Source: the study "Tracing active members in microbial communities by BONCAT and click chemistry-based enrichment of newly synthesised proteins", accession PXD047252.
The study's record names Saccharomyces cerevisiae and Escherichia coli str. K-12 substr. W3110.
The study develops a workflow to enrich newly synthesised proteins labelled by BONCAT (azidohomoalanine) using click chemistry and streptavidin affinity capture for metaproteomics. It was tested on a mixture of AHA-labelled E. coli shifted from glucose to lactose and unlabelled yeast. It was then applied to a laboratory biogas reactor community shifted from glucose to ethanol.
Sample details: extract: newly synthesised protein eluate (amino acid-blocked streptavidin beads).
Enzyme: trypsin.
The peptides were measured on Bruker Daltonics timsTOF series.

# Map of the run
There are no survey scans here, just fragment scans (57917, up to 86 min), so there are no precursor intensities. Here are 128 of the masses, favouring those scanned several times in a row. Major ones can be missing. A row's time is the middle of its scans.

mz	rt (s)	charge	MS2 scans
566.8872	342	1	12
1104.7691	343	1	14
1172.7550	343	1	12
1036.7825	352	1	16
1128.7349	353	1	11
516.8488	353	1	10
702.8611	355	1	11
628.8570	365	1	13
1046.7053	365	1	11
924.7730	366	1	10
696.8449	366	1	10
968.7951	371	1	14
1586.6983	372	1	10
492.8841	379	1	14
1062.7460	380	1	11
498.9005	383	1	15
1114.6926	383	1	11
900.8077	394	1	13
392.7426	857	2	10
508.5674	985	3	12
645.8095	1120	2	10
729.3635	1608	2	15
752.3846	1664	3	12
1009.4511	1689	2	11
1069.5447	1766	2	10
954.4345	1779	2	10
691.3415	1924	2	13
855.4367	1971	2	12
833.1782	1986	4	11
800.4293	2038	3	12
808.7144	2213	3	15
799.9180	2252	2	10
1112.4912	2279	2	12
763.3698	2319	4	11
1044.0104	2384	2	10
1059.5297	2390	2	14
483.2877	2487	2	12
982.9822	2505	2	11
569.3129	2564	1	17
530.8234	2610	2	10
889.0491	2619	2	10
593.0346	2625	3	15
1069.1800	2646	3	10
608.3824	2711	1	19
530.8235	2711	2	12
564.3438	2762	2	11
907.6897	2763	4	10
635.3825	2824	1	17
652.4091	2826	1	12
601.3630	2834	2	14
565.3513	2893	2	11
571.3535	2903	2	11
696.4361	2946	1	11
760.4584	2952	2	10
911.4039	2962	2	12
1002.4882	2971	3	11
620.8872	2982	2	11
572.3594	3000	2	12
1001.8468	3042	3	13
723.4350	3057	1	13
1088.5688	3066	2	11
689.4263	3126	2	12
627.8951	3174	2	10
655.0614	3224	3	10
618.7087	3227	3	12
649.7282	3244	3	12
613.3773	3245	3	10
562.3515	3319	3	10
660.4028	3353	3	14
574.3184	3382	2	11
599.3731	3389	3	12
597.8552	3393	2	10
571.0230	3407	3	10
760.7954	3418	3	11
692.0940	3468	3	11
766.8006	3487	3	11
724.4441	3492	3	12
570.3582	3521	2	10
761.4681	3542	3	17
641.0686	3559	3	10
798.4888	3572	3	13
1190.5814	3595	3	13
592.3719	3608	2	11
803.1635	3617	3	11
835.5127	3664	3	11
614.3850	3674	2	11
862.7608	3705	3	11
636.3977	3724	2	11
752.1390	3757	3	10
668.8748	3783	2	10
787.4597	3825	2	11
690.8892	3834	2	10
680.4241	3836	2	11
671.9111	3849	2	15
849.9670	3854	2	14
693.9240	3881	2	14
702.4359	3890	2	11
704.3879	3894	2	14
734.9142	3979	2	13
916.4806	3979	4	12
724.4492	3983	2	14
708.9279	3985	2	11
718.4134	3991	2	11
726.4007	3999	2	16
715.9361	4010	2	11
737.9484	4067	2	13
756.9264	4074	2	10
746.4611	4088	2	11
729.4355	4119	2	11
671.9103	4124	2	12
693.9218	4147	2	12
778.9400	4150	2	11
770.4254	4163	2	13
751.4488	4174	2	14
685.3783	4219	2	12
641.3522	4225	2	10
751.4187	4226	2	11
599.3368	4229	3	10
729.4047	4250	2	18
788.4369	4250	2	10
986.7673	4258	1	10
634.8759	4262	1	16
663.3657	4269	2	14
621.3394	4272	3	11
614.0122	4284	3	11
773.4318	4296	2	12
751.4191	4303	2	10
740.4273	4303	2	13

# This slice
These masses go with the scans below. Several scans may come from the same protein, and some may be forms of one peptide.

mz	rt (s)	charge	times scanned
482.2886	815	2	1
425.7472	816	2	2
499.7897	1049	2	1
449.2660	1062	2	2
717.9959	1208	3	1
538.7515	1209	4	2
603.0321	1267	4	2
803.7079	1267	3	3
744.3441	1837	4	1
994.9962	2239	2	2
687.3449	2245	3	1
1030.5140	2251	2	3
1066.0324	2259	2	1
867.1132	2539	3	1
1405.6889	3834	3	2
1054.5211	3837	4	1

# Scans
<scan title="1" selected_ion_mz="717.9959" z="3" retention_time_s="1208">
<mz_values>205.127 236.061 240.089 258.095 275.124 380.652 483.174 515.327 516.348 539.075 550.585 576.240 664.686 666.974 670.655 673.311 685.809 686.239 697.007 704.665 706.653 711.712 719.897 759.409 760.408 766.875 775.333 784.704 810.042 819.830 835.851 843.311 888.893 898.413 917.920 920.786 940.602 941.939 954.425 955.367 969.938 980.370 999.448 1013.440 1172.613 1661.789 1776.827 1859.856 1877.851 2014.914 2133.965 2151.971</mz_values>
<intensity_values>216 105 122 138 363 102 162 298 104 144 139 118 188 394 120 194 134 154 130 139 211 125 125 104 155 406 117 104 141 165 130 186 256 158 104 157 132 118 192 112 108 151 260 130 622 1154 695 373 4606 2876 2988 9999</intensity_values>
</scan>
Fragment ions: 515.327 is y5 | 759.409 is y7 | 1172.613 is y10 | 766.875 is y14^2 | 1661.789 is y15 | 1776.827 is y16 | 888.893 is y16^2 | 1877.851 is y17 | 2014.914 is y18 | 275.124 is b2 | 980.370 is b9 | 1859.856 is y17-H2O | 999.448 is y18-NH3^2 | 380.652 is b7-H2O^2 | 2151.971 is precursor
Hits:
  HHTDETGSDAWREDGLVAR, fairly high
From: Delta-aminolevulinic acid dehydratase (hemB, P0ACB2)

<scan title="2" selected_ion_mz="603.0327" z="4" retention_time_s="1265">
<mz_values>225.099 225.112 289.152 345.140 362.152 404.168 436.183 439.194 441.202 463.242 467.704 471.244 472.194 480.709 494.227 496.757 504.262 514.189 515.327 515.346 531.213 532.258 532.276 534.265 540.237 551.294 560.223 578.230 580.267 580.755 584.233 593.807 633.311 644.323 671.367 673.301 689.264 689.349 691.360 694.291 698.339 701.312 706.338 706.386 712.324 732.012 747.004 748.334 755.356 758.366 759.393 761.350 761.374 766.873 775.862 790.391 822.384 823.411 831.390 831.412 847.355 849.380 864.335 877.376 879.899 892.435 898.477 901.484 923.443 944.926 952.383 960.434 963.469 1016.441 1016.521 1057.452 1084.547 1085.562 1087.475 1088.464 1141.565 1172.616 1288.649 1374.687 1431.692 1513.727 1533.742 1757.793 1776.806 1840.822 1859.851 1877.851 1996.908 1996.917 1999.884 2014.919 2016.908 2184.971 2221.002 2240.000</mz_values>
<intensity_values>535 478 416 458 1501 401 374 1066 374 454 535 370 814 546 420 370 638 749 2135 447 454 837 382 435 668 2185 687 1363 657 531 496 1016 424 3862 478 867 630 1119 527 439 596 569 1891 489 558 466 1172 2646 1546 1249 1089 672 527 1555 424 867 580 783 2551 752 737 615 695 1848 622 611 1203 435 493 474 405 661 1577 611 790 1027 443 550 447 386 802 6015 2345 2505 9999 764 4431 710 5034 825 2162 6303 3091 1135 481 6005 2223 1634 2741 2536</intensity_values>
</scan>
Compared with scan 1, this peptide measures about 257.14 Da heavier. Recurring here: that scan's y5, y7, y10, y14^2, y16, y17 and y18. Shifted by that mass: scan 1's b2 to 532.258 (b5 here).
Fragment ions: 515.327 is y5 | 759.393 is y7 | 551.294 is y9^2 | 1172.616 is y10 | 644.323 is y11^2 | 1374.687 is y12 | 1431.692 is y13 | 766.873 is y14^2 | 831.390 is y15^2 | 1776.806 is y16 | 1877.851 is y17 | 2014.919 is y18 | 747.004 is y20^3 | 532.258 is b5 | 633.311 is b6 | 748.334 is b7 | 877.376 is b8 | 439.194 is b8^2 | 898.477 is y8-NH3 | 1084.547 is y9-NH3 | 758.366 is y14-NH3^2 | 822.384 is y15-H2O^2 | 879.899 is y16-H2O^2 | 1859.851 is y17-H2O | 1996.908 is y18-H2O | 2221.002 is y20-H2O | 480.709 is b9-H2O^2 | 504.262 is a5 | 849.380 is a8 | 225.099 is int(SH)
Hits:
  GISHHTDETGSDAWREDGLVAR, high
From: Delta-aminolevulinic acid dehydratase (hemB, P0ACB2)

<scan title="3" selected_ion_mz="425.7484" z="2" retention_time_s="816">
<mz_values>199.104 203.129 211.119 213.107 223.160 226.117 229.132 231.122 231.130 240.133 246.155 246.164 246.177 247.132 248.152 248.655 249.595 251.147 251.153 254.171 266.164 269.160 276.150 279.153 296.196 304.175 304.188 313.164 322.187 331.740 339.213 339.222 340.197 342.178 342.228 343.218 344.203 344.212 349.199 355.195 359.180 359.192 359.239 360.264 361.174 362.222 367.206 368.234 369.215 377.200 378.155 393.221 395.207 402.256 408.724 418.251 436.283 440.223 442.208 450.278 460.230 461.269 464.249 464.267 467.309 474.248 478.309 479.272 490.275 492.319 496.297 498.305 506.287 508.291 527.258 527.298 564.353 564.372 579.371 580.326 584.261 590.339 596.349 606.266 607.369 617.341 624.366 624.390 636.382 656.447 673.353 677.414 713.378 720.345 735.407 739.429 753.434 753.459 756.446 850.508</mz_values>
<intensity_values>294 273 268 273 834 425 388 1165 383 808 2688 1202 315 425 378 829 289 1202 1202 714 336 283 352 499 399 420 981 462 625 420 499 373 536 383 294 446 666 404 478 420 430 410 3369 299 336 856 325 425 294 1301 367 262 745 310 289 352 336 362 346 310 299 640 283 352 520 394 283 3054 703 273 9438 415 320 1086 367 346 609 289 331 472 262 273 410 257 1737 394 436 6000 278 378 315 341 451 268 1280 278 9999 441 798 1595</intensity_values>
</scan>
Fragment ions: 246.155 is y2 | 359.239 is y3 | 496.297 is y4 | 248.655 is y4^2 | 624.390 is y5 | 753.434 is y6 | 355.195 is b3 | 479.272 is y4-NH3 | 607.369 is y5-NH3 | 304.188 is y5-NH3^2 | 474.248 is b4-H2O | 322.187 is int(HLA) | 450.278 is int(KHLA)
Hits:
  PEKHLAR, fairly high
From: Delta-aminolevulinic acid dehydratase (hemB, P0ACB2)

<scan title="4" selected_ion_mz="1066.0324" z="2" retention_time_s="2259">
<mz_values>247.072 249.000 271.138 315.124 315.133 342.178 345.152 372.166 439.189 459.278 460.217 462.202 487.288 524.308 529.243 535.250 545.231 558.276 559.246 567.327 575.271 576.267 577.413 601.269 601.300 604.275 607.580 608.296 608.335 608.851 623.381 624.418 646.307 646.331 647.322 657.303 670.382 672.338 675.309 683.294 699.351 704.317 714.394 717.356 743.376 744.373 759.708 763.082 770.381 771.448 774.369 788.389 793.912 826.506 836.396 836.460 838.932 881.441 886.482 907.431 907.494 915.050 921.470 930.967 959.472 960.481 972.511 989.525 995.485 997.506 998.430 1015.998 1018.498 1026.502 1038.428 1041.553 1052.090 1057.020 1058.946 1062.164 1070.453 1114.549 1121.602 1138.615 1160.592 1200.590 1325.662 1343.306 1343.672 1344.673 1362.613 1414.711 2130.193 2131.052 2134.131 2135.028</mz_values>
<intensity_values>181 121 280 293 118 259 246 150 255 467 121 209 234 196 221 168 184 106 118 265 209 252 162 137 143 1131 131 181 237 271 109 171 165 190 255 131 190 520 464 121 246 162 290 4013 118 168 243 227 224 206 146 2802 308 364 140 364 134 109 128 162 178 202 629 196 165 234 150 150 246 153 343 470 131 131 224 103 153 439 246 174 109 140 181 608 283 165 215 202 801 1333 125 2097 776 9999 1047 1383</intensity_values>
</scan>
Fragment ions: 771.448 is y7 | 886.482 is y8 | 1343.672 is y13 | 672.338 is y13^2 | 1414.711 is y14 | 930.967 is y18^2 | 959.472 is y19^2 | 271.138 is b4 | 342.178 is b5 | 604.275 is b7 | 717.356 is b8 | 788.389 is b9 | 1114.549 is b13 | 1325.662 is y13-H2O | 439.189 is b6-H2O | 699.351 is b8-H2O | 770.381 is b9-H2O | 1057.020 is precursor-H2O^2 | 2131.052 is precursor
Hits:
  AAAGADFIAPSAAMDGQVQAIR, fairly high
From: Delta-aminolevulinic acid dehydratase (hemB, P0ACB2)

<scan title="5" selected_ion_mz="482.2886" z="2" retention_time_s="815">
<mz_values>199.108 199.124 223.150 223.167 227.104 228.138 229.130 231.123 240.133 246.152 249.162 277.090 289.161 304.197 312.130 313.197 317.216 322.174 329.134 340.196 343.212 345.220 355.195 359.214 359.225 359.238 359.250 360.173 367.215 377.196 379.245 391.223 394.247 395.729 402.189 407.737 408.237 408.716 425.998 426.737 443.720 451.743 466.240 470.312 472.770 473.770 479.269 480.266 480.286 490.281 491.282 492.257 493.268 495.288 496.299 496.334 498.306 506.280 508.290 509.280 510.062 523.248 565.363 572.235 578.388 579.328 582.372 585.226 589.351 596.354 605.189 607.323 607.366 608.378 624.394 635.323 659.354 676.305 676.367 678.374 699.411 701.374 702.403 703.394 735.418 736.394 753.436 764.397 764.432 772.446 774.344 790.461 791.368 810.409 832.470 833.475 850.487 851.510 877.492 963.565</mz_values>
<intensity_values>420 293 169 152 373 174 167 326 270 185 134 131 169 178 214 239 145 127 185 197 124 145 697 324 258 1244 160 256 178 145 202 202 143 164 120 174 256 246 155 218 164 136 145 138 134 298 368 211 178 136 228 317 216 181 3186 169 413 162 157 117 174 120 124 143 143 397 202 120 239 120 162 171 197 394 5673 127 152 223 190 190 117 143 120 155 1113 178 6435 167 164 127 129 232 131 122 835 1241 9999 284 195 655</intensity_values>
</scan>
Relative to scan 3, this peptide measures about 113.08 Da heavier. Shared peaks include that scan's y2, y3, y4, y5 and y6.
Fragment ions: 246.152 is y2 | 359.238 is y3 | 496.299 is y4 | 624.394 is y5 | 753.436 is y6 | 850.487 is y7 | 229.130 is y2-NH3 | 479.269 is y4-NH3 | 607.366 is y5-NH3 | 735.418 is y6-H2O | 832.470 is y7-H2O | 322.174 is b3-H2O | 473.770 is precursor-NH3^2 | 963.565 is precursor | 199.108 is int(PE-CO) | 227.104 is int(PE) | 355.195 is int(PEK) | 379.245 is int(KHL) | 492.257 is int(PEKH) | 508.290 is int(EKHL)
Hits:
  IPEKHLAR, high
From: Delta-aminolevulinic acid dehydratase (hemB, P0ACB2)

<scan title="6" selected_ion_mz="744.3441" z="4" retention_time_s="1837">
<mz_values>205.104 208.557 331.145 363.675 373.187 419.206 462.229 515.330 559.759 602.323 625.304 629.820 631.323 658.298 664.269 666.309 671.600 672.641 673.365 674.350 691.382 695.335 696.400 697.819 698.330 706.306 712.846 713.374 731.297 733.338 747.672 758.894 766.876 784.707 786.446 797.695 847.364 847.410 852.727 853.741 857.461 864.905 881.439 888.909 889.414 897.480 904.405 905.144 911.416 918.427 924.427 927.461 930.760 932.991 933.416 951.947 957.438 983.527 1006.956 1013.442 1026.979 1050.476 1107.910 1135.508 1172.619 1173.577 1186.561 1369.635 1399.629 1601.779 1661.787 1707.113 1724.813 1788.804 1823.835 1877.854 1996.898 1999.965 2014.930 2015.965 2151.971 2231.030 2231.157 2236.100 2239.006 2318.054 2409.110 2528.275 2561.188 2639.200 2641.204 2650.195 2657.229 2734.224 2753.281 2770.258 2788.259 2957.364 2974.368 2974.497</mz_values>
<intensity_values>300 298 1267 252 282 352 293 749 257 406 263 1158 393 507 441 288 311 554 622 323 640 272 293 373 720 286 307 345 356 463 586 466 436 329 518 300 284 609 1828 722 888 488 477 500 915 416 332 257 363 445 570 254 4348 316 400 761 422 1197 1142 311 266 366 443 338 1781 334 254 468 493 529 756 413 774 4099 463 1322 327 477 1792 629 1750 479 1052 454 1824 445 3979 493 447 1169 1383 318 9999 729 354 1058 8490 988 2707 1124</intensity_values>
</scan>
Compared with scan 2, this peptide measures about 565.25 Da heavier. Shared peaks include scan 2's y5, y10, y14^2, y17 and y18.
Fragment ions: 515.330 is y5 | 1172.619 is y10 | 766.876 is y14^2 | 1661.787 is y15 | 888.909 is y16^2 | 1877.854 is y17 | 2014.930 is y18 | 2151.971 is y19 | 2239.006 is y20 | 784.707 is y21^3 | 2409.110 is y22 | 852.727 is y23^3 | 2657.229 is y24 | 2788.259 is y25 | 697.819 is y25^4 | 897.480 is y8-H2O | 1996.898 is y18-H2O | 2639.200 is y24-H2O | 2770.258 is y25-H2O | 2974.368 is precursor | 889.414 is y16^2 iso1
Hits:
  SVMTFGISHHTDETGSDAWREDGLVAR, high
From: Delta-aminolevulinic acid dehydratase (hemB, P0ACB2)

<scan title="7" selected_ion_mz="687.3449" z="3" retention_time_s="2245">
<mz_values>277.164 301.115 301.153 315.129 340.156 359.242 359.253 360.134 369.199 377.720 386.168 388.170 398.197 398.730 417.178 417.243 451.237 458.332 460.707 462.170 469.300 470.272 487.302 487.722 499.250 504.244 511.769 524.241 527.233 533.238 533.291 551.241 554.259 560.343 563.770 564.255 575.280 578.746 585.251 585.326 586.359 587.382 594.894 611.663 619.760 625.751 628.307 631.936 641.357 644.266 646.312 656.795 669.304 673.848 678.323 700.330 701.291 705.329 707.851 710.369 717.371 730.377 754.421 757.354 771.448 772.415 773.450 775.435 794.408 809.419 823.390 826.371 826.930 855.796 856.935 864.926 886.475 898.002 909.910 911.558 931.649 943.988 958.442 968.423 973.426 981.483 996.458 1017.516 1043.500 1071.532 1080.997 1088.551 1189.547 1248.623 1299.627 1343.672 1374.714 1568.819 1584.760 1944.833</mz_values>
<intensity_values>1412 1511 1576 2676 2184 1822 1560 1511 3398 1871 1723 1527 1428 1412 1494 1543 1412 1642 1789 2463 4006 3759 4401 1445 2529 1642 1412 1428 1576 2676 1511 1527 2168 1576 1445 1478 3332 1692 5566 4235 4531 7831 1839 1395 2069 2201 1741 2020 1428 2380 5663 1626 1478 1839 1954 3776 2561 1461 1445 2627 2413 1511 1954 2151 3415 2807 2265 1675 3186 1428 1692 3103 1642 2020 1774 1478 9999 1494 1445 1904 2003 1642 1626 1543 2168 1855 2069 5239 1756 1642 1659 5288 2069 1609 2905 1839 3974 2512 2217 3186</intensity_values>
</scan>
Relative to scan 4, this peptide measures about 71.04 Da lighter. Shared peaks include that scan's y7, y8 and y13. Shifted by that mass: scan 4's b7 to 533.238 (b6 here), b8 to 646.312 (b7 here), b13 to 1043.500 (b12 here).
Fragment ions: 359.242 is y3 | 487.302 is y4 | 586.359 is y5 | 771.448 is y7 | 886.475 is y8 | 1017.516 is y9 | 1088.551 is y10 | 1343.672 is y13 | 707.851 is y14^2 | 386.168 is b5 | 533.238 is b6 | 646.312 is b7 | 717.371 is b8 | 1043.500 is b12 | 470.272 is y4-NH3 | 754.421 is y7-NH3 | 377.720 is y7-NH3^2 | 1071.532 is y10-NH3 | 628.307 is b7-H2O | 301.115 is int(DGQ) | 315.129 is int(AGAD)
Hits:
  AAGADFIAPSAAMDGQVQAIR, high
From: Delta-aminolevulinic acid dehydratase (hemB, P0ACB2)

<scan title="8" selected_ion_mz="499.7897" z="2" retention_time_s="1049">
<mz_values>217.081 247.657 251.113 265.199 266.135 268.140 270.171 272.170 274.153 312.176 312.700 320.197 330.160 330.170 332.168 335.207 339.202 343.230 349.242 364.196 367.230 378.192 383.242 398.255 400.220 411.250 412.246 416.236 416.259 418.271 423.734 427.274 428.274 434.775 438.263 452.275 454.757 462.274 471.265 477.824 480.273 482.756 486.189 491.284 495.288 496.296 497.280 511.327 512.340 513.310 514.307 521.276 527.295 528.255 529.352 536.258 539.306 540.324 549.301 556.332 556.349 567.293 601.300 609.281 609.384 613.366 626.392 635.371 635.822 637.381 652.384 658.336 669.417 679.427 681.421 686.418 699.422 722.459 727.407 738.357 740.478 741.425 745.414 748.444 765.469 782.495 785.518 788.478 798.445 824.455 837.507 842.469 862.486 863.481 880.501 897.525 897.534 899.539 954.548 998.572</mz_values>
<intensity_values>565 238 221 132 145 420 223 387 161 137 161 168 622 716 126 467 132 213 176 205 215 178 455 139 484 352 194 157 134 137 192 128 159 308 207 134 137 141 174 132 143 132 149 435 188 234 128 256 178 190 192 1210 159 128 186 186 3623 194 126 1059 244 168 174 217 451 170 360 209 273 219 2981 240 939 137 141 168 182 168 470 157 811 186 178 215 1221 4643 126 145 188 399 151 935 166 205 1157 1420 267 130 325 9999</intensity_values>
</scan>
Fragment ions: 272.170 is y2 | 428.274 is y3 | 556.332 is y4 | 669.417 is y5 | 335.207 is y5^2 | 782.495 is y6 | 897.525 is y7 | 217.081 is b2 | 330.170 is b3 | 727.407 is b6 | 824.455 is b7 | 411.250 is y3-NH3 | 539.306 is y4-NH3 | 652.384 is y5-NH3 | 765.469 is y6-NH3 | 383.242 is y6-NH3^2 | 880.501 is y7-NH3 | 491.284 is precursor-NH3^2 | 998.572 is precursor
Hits:
  TDLIQRPR, high
From: Delta-aminolevulinic acid dehydratase (hemB, P0ACB2)

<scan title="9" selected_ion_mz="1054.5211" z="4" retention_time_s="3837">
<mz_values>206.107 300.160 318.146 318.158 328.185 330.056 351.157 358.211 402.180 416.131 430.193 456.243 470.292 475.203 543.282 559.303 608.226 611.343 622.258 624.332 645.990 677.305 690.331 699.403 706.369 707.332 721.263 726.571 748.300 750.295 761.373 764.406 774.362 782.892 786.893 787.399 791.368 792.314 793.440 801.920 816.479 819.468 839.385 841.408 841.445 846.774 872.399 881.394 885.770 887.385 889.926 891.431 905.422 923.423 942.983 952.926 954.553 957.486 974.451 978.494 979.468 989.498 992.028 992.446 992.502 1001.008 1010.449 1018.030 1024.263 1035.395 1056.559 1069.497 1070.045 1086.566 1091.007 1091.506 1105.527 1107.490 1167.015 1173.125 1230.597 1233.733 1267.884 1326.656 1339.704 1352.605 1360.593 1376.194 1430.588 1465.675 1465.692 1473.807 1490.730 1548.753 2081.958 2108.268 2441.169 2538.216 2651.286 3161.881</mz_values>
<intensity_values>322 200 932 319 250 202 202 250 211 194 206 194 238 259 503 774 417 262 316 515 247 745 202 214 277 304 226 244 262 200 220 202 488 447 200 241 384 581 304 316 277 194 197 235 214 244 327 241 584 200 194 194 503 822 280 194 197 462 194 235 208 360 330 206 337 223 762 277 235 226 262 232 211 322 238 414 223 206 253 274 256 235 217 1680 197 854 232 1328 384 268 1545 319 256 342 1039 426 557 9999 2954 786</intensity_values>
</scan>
Fragment ions: 559.303 is y5 | 690.331 is y6 | 761.373 is y7 | 989.498 is y9 | 791.368 is y14^2 | 2081.958 is y18 | 1091.007 is y19^2 | 2441.169 is y21 | 2538.216 is y22 | 2651.286 is y23 | 923.423 is b8 | 1010.449 is b9 | 1352.605 is b12 | 1465.692 is b13 | 872.399 is y8-H2O | 792.314 is b7-H2O | 905.422 is b8-H2O | 992.446 is b9-H2O | 1105.527 is b10-H2O | 328.185 is int(DLV) | 358.211 is int(PIF) | 430.193 is int(SLND) | 456.243 is int(LNDL) | 1091.506 is y19^2 iso1
Hits:
  AMFEETTLSLNDLVLPIFVEEEIDDYKAVEAMPGVMR, fairly high
From: Delta-aminolevulinic acid dehydratase (hemB, P0ACB2)

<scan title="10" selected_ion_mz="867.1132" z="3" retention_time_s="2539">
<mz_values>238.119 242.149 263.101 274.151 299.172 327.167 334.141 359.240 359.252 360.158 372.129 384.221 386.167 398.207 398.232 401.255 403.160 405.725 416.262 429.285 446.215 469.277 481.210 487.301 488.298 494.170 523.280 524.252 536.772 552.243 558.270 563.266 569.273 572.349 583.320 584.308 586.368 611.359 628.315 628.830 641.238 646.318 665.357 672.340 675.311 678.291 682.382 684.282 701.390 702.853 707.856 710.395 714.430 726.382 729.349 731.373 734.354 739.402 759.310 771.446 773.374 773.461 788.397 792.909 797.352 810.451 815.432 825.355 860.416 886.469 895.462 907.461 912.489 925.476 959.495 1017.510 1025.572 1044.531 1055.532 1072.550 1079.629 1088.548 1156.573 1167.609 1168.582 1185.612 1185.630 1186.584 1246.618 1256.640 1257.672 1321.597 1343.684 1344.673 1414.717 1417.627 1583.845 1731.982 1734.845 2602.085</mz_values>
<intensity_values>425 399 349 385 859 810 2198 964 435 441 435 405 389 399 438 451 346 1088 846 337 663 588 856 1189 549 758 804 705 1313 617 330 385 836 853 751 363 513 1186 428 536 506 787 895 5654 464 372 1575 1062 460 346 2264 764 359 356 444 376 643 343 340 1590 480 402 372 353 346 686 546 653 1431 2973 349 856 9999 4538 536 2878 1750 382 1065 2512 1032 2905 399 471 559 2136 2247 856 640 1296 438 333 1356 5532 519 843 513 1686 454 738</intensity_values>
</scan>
Compared with scan 4, the neutral mass is about 468.27 Da heavier. Shared peaks include scan 4's y7, y8, y13, y13^2 and y14. Moved by the same mass: that scan's b4 to 739.402 (b9 here), b5 to 810.451 (b10 here), b7 to 1072.550 (b12 here), b8 to 1185.630 (b13 here), b9 to 1256.640 (b14 here).
Fragment ions: 359.240 is y3 | 487.301 is y4 | 586.368 is y5 | 714.430 is y6 | 771.446 is y7 | 886.469 is y8 | 1017.510 is y9 | 1088.548 is y10 | 1246.618 is y12 | 1343.684 is y13 | 672.340 is y13^2 | 1414.717 is y14 | 707.856 is y14^2 | 895.462 is y17^2 | 959.495 is y19^2 | 299.172 is b3 | 398.232 is b4 | 469.277 is b5 | 611.359 is b7 | 682.382 is b8 | 739.402 is b9 | 810.451 is b10 | 925.476 is b11 | 1072.550 is b12 | 1185.630 is b13 | 1256.640 is b14 | 523.280 is b6-NH3 | 665.357 is b8-NH3 | 907.461 is b11-H2O | 1055.532 is b12-NH3 | 1167.609 is b13-H2O | 1168.582 is b13-NH3 | 242.149 is int(VAA) | 263.101 is int(DF) | 327.167 is int(APSA) | 334.141 is int(ADF)
Hits:
  QAVVAAAAGADFIAPSAAMDGQVQAIR, high
From: Delta-aminolevulinic acid dehydratase (hemB, P0ACB2)

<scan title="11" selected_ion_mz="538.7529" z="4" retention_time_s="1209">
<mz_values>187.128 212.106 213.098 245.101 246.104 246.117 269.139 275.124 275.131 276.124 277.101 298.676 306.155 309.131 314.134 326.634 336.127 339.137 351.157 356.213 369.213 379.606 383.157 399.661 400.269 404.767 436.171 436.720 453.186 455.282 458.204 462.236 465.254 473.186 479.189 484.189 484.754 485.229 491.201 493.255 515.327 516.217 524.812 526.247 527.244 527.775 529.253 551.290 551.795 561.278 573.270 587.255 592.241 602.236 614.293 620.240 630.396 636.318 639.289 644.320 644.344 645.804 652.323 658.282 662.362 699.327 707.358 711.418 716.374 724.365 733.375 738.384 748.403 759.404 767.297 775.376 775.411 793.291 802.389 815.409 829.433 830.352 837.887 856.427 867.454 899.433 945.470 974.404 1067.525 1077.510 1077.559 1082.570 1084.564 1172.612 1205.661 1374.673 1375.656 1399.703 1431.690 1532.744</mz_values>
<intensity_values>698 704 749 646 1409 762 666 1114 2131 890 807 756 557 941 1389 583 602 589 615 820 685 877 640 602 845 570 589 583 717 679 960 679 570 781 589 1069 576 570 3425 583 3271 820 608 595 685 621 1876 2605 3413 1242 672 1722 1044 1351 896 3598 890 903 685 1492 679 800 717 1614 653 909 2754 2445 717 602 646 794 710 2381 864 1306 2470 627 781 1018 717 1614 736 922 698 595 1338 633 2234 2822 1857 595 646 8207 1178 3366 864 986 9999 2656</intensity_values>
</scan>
The same neutral mass as scan 1, at another charge and at about the same time. The peaks in common include that scan's b2, y5, y7 and y10.
Fragment ions: 515.327 is y5 | 759.404 is y7 | 551.290 is y9^2 | 1172.612 is y10 | 644.320 is y11^2 | 1374.673 is y12 | 1431.690 is y13 | 1532.744 is y14 | 275.124 is b2 | 491.201 is b4 | 246.104 is b4^2 | 620.240 is b5 | 1084.564 is y9-NH3 | 707.358 is y13-H2O^2 | 473.186 is b4-H2O | 602.236 is b5-H2O | 592.241 is a5 | 529.253 is int(DAWR) | 587.255 is int(WRED) | 551.795 is y9^2 iso1
Hits:
  HHTDETGSDAWREDGLVAR, high
From: Delta-aminolevulinic acid dehydratase (hemB, P0ACB2)

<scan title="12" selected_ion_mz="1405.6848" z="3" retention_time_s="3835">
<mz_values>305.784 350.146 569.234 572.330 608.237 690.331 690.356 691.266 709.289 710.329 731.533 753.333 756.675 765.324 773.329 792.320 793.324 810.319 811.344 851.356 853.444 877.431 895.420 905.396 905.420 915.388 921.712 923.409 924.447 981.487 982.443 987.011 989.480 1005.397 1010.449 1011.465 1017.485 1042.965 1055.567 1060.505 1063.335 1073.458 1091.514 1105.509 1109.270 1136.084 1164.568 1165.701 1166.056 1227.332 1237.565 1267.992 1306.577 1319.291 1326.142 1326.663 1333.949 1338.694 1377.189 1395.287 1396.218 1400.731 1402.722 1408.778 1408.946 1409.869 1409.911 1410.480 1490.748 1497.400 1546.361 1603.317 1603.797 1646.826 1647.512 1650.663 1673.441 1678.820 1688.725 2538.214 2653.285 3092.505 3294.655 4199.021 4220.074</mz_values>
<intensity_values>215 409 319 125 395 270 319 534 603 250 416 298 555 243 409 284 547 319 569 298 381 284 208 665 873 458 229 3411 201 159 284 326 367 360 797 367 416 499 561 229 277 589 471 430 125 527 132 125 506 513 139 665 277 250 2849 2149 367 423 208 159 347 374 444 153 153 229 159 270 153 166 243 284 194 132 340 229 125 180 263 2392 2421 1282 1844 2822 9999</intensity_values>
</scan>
The same neutral mass as scan 9, in a different charge state and at about the same time. The peaks in common include scan 9's b8, b9, y6, y9 and y22.
Fragment ions: 690.331 is y6 | 989.480 is y9 | 1060.505 is y10 | 1164.568 is y20^2 | 2538.214 is y22 | 1326.142 is y23^2 | 3092.505 is y27 | 1603.317 is y28^2 | 1646.826 is y29^2 | 350.146 is b3 | 608.237 is b5 | 709.289 is b6 | 810.319 is b7 | 923.409 is b8 | 1010.449 is b9 | 1237.565 is b11 | 691.266 is b6-H2O | 792.320 is b7-H2O | 905.396 is b8-H2O | 1105.509 is b10-H2O | 895.420 is a8 | 982.443 is a9
Hits:
  AMFEETTLSLNDLVLPIFVEEEIDDYKAVEAMPGVMR, fairly high
From: Delta-aminolevulinic acid dehydratase (hemB, P0ACB2)

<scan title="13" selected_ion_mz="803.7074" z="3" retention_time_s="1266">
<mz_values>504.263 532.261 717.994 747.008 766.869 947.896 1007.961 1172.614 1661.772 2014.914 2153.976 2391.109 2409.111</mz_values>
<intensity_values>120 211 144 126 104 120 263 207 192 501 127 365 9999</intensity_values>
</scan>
Same neutral mass as scan 2, in a different charge state and at about the same time. Recurring here: scan 2's b5, y10, y14^2, y18 and y20^3.
Fragment ions: 1172.614 is y10 | 766.869 is y14^2 | 1661.772 is y15 | 2014.914 is y18 | 1007.961 is y18^2 | 717.994 is y19^3 | 747.008 is y20^3 | 532.261 is b5 | 947.896 is b17^2 | 504.263 is a5 | 2409.111 is precursor
Hits:
  GISHHTDETGSDAWREDGLVAR, fairly high
From: Delta-aminolevulinic acid dehydratase (hemB, P0ACB2)

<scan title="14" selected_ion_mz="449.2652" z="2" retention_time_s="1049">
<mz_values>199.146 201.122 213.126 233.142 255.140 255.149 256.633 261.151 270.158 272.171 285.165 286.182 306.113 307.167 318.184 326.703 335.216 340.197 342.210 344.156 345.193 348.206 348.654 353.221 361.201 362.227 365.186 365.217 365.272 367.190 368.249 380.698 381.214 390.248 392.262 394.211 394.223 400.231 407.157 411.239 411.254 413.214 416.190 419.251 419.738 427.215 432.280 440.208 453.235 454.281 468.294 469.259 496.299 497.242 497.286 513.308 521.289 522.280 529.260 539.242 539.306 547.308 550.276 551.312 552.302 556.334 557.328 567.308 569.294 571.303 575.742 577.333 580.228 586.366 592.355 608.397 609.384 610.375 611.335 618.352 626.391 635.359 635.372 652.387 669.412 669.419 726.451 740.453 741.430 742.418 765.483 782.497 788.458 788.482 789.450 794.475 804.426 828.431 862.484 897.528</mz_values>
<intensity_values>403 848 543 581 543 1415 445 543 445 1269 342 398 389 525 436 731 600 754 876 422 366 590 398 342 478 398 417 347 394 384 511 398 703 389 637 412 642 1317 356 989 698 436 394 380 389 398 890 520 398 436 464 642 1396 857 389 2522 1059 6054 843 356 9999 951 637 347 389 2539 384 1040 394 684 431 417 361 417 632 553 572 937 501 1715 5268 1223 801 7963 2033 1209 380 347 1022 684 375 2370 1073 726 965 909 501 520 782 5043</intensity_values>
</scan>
Relative to scan 8, the neutral mass is about 101.05 Da lighter. Shared peaks include scan 8's y2, y4, y5, y5^2 and y6.
Fragment ions: 272.171 is y2 | 556.334 is y4 | 669.419 is y5 | 335.216 is y5^2 | 782.497 is y6 | 255.149 is y2-NH3 | 411.239 is y3-NH3 | 539.306 is y4-NH3 | 270.158 is y4-NH3^2 | 652.387 is y5-NH3 | 326.703 is y5-NH3^2 | 765.483 is y6-NH3 | 453.235 is b4-NH3 | 201.122 is a2 | 897.528 is precursor
Hits:
  DLIQRPR, fairly high
From: Delta-aminolevulinic acid dehydratase (hemB, P0ACB2)

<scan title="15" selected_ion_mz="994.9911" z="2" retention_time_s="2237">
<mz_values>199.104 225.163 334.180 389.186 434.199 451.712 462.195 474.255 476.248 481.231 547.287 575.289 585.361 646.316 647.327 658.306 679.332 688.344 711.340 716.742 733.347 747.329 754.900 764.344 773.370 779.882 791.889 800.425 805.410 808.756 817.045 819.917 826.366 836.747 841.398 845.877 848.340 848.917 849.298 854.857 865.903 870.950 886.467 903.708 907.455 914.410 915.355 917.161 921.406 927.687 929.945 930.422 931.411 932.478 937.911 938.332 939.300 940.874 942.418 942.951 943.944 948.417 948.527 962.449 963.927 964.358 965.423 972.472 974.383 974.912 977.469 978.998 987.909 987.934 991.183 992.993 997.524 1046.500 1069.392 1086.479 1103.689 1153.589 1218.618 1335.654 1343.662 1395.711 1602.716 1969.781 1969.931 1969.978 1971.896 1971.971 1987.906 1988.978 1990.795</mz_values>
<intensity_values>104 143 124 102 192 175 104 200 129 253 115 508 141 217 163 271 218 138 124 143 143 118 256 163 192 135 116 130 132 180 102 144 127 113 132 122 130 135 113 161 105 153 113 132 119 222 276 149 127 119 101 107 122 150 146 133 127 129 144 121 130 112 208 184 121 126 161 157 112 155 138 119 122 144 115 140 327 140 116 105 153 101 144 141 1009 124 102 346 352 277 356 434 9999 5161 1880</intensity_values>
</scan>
Fragment ions: 886.467 is y8 | 1343.662 is y13 | 462.195 is b5 | 646.316 is b7 | 972.472 is b11 | 434.199 is a5 | 1988.978 is precursor
Hits:
  AGADFIAPSAAMDGQVQAIR, low
From: Delta-aminolevulinic acid dehydratase (hemB, P0ACB2), if the peptide is right

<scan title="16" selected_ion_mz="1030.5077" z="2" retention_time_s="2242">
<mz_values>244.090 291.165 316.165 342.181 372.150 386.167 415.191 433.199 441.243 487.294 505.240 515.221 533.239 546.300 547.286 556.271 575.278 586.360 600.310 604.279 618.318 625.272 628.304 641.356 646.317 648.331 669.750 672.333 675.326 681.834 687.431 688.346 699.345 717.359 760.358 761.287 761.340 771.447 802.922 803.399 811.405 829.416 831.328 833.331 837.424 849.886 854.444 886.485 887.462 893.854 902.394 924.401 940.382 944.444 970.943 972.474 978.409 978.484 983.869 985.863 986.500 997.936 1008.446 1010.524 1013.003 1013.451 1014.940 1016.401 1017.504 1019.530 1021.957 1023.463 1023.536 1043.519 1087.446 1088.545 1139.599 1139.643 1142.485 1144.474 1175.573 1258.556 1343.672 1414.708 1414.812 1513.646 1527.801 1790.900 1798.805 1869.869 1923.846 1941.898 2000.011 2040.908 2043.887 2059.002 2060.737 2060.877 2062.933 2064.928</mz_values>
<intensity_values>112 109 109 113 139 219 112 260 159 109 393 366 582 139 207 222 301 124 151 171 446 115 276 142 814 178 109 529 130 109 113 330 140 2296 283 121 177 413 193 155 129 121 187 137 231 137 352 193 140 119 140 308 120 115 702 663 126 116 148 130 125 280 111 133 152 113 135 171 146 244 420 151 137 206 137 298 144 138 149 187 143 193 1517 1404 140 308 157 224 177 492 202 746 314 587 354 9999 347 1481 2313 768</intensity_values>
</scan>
The same neutral mass as scan 7, in a different charge state and at about the same time. Recurring here: scan 7's b12, y4, y5, y7, y8, y9, y10 and y13.
Fragment ions: 487.294 is y4 | 586.360 is y5 | 771.447 is y7 | 886.485 is y8 | 1017.504 is y9 | 1088.545 is y10 | 1343.672 is y13 | 672.333 is y13^2 | 1414.708 is y14 | 1527.801 is y15 | 386.167 is b5 | 533.239 is b6 | 646.317 is b7 | 717.359 is b8 | 972.474 is b11 | 1043.519 is b12 | 829.416 is y16-NH3^2 | 986.500 is y20-NH3^2 | 515.221 is b6-H2O | 628.304 is b7-H2O | 699.345 is b8-H2O | 505.240 is a6 | 244.090 is int(GAD)
Hits:
  AAGADFIAPSAAMDGQVQAIR, high
From: Delta-aminolevulinic acid dehydratase (hemB, P0ACB2)

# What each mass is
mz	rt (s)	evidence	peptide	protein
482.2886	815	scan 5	IPEKHLAR	hemB
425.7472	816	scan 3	PEKHLAR	hemB
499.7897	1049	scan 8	TDLIQRPR	hemB
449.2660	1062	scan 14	DLIQRPR	hemB
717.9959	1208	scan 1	HHTDETGSDAWREDGLVAR	hemB
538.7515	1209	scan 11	HHTDETGSDAWREDGLVAR	hemB
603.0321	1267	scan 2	GISHHTDETGSDAWREDGLVAR	hemB
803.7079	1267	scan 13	GISHHTDETGSDAWREDGLVAR	hemB
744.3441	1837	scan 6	SVMTFGISHHTDETGSDAWREDGLVAR	hemB
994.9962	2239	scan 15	AGADFIAPSAAMDGQVQAIR (only a guess)	hemB, if the peptide is right
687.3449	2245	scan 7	AAGADFIAPSAAMDGQVQAIR	hemB
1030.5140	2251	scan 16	AAGADFIAPSAAMDGQVQAIR	hemB
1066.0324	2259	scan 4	AAAGADFIAPSAAMDGQVQAIR	hemB
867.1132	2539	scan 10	QAVVAAAAGADFIAPSAAMDGQVQAIR	hemB
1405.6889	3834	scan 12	AMFEETTLSLNDLVLPIFVEEEIDDYKAVEAMPGVMR	hemB
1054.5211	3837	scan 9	AMFEETTLSLNDLVLPIFVEEEIDDYKAVEAMPGVMR	hemB

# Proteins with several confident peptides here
- Scans 1, 2, 3, 4, 5, 6, 7, 8, 9, 10, 11, 12, 13, 14 and 16: 11 peptides of Delta-aminolevulinic acid dehydratase (hemB, P0ACB2). These scans cover residues 2-9, 19-63, 75-101 and 150-176 of its 324 residues. Scan 15 may belong here too.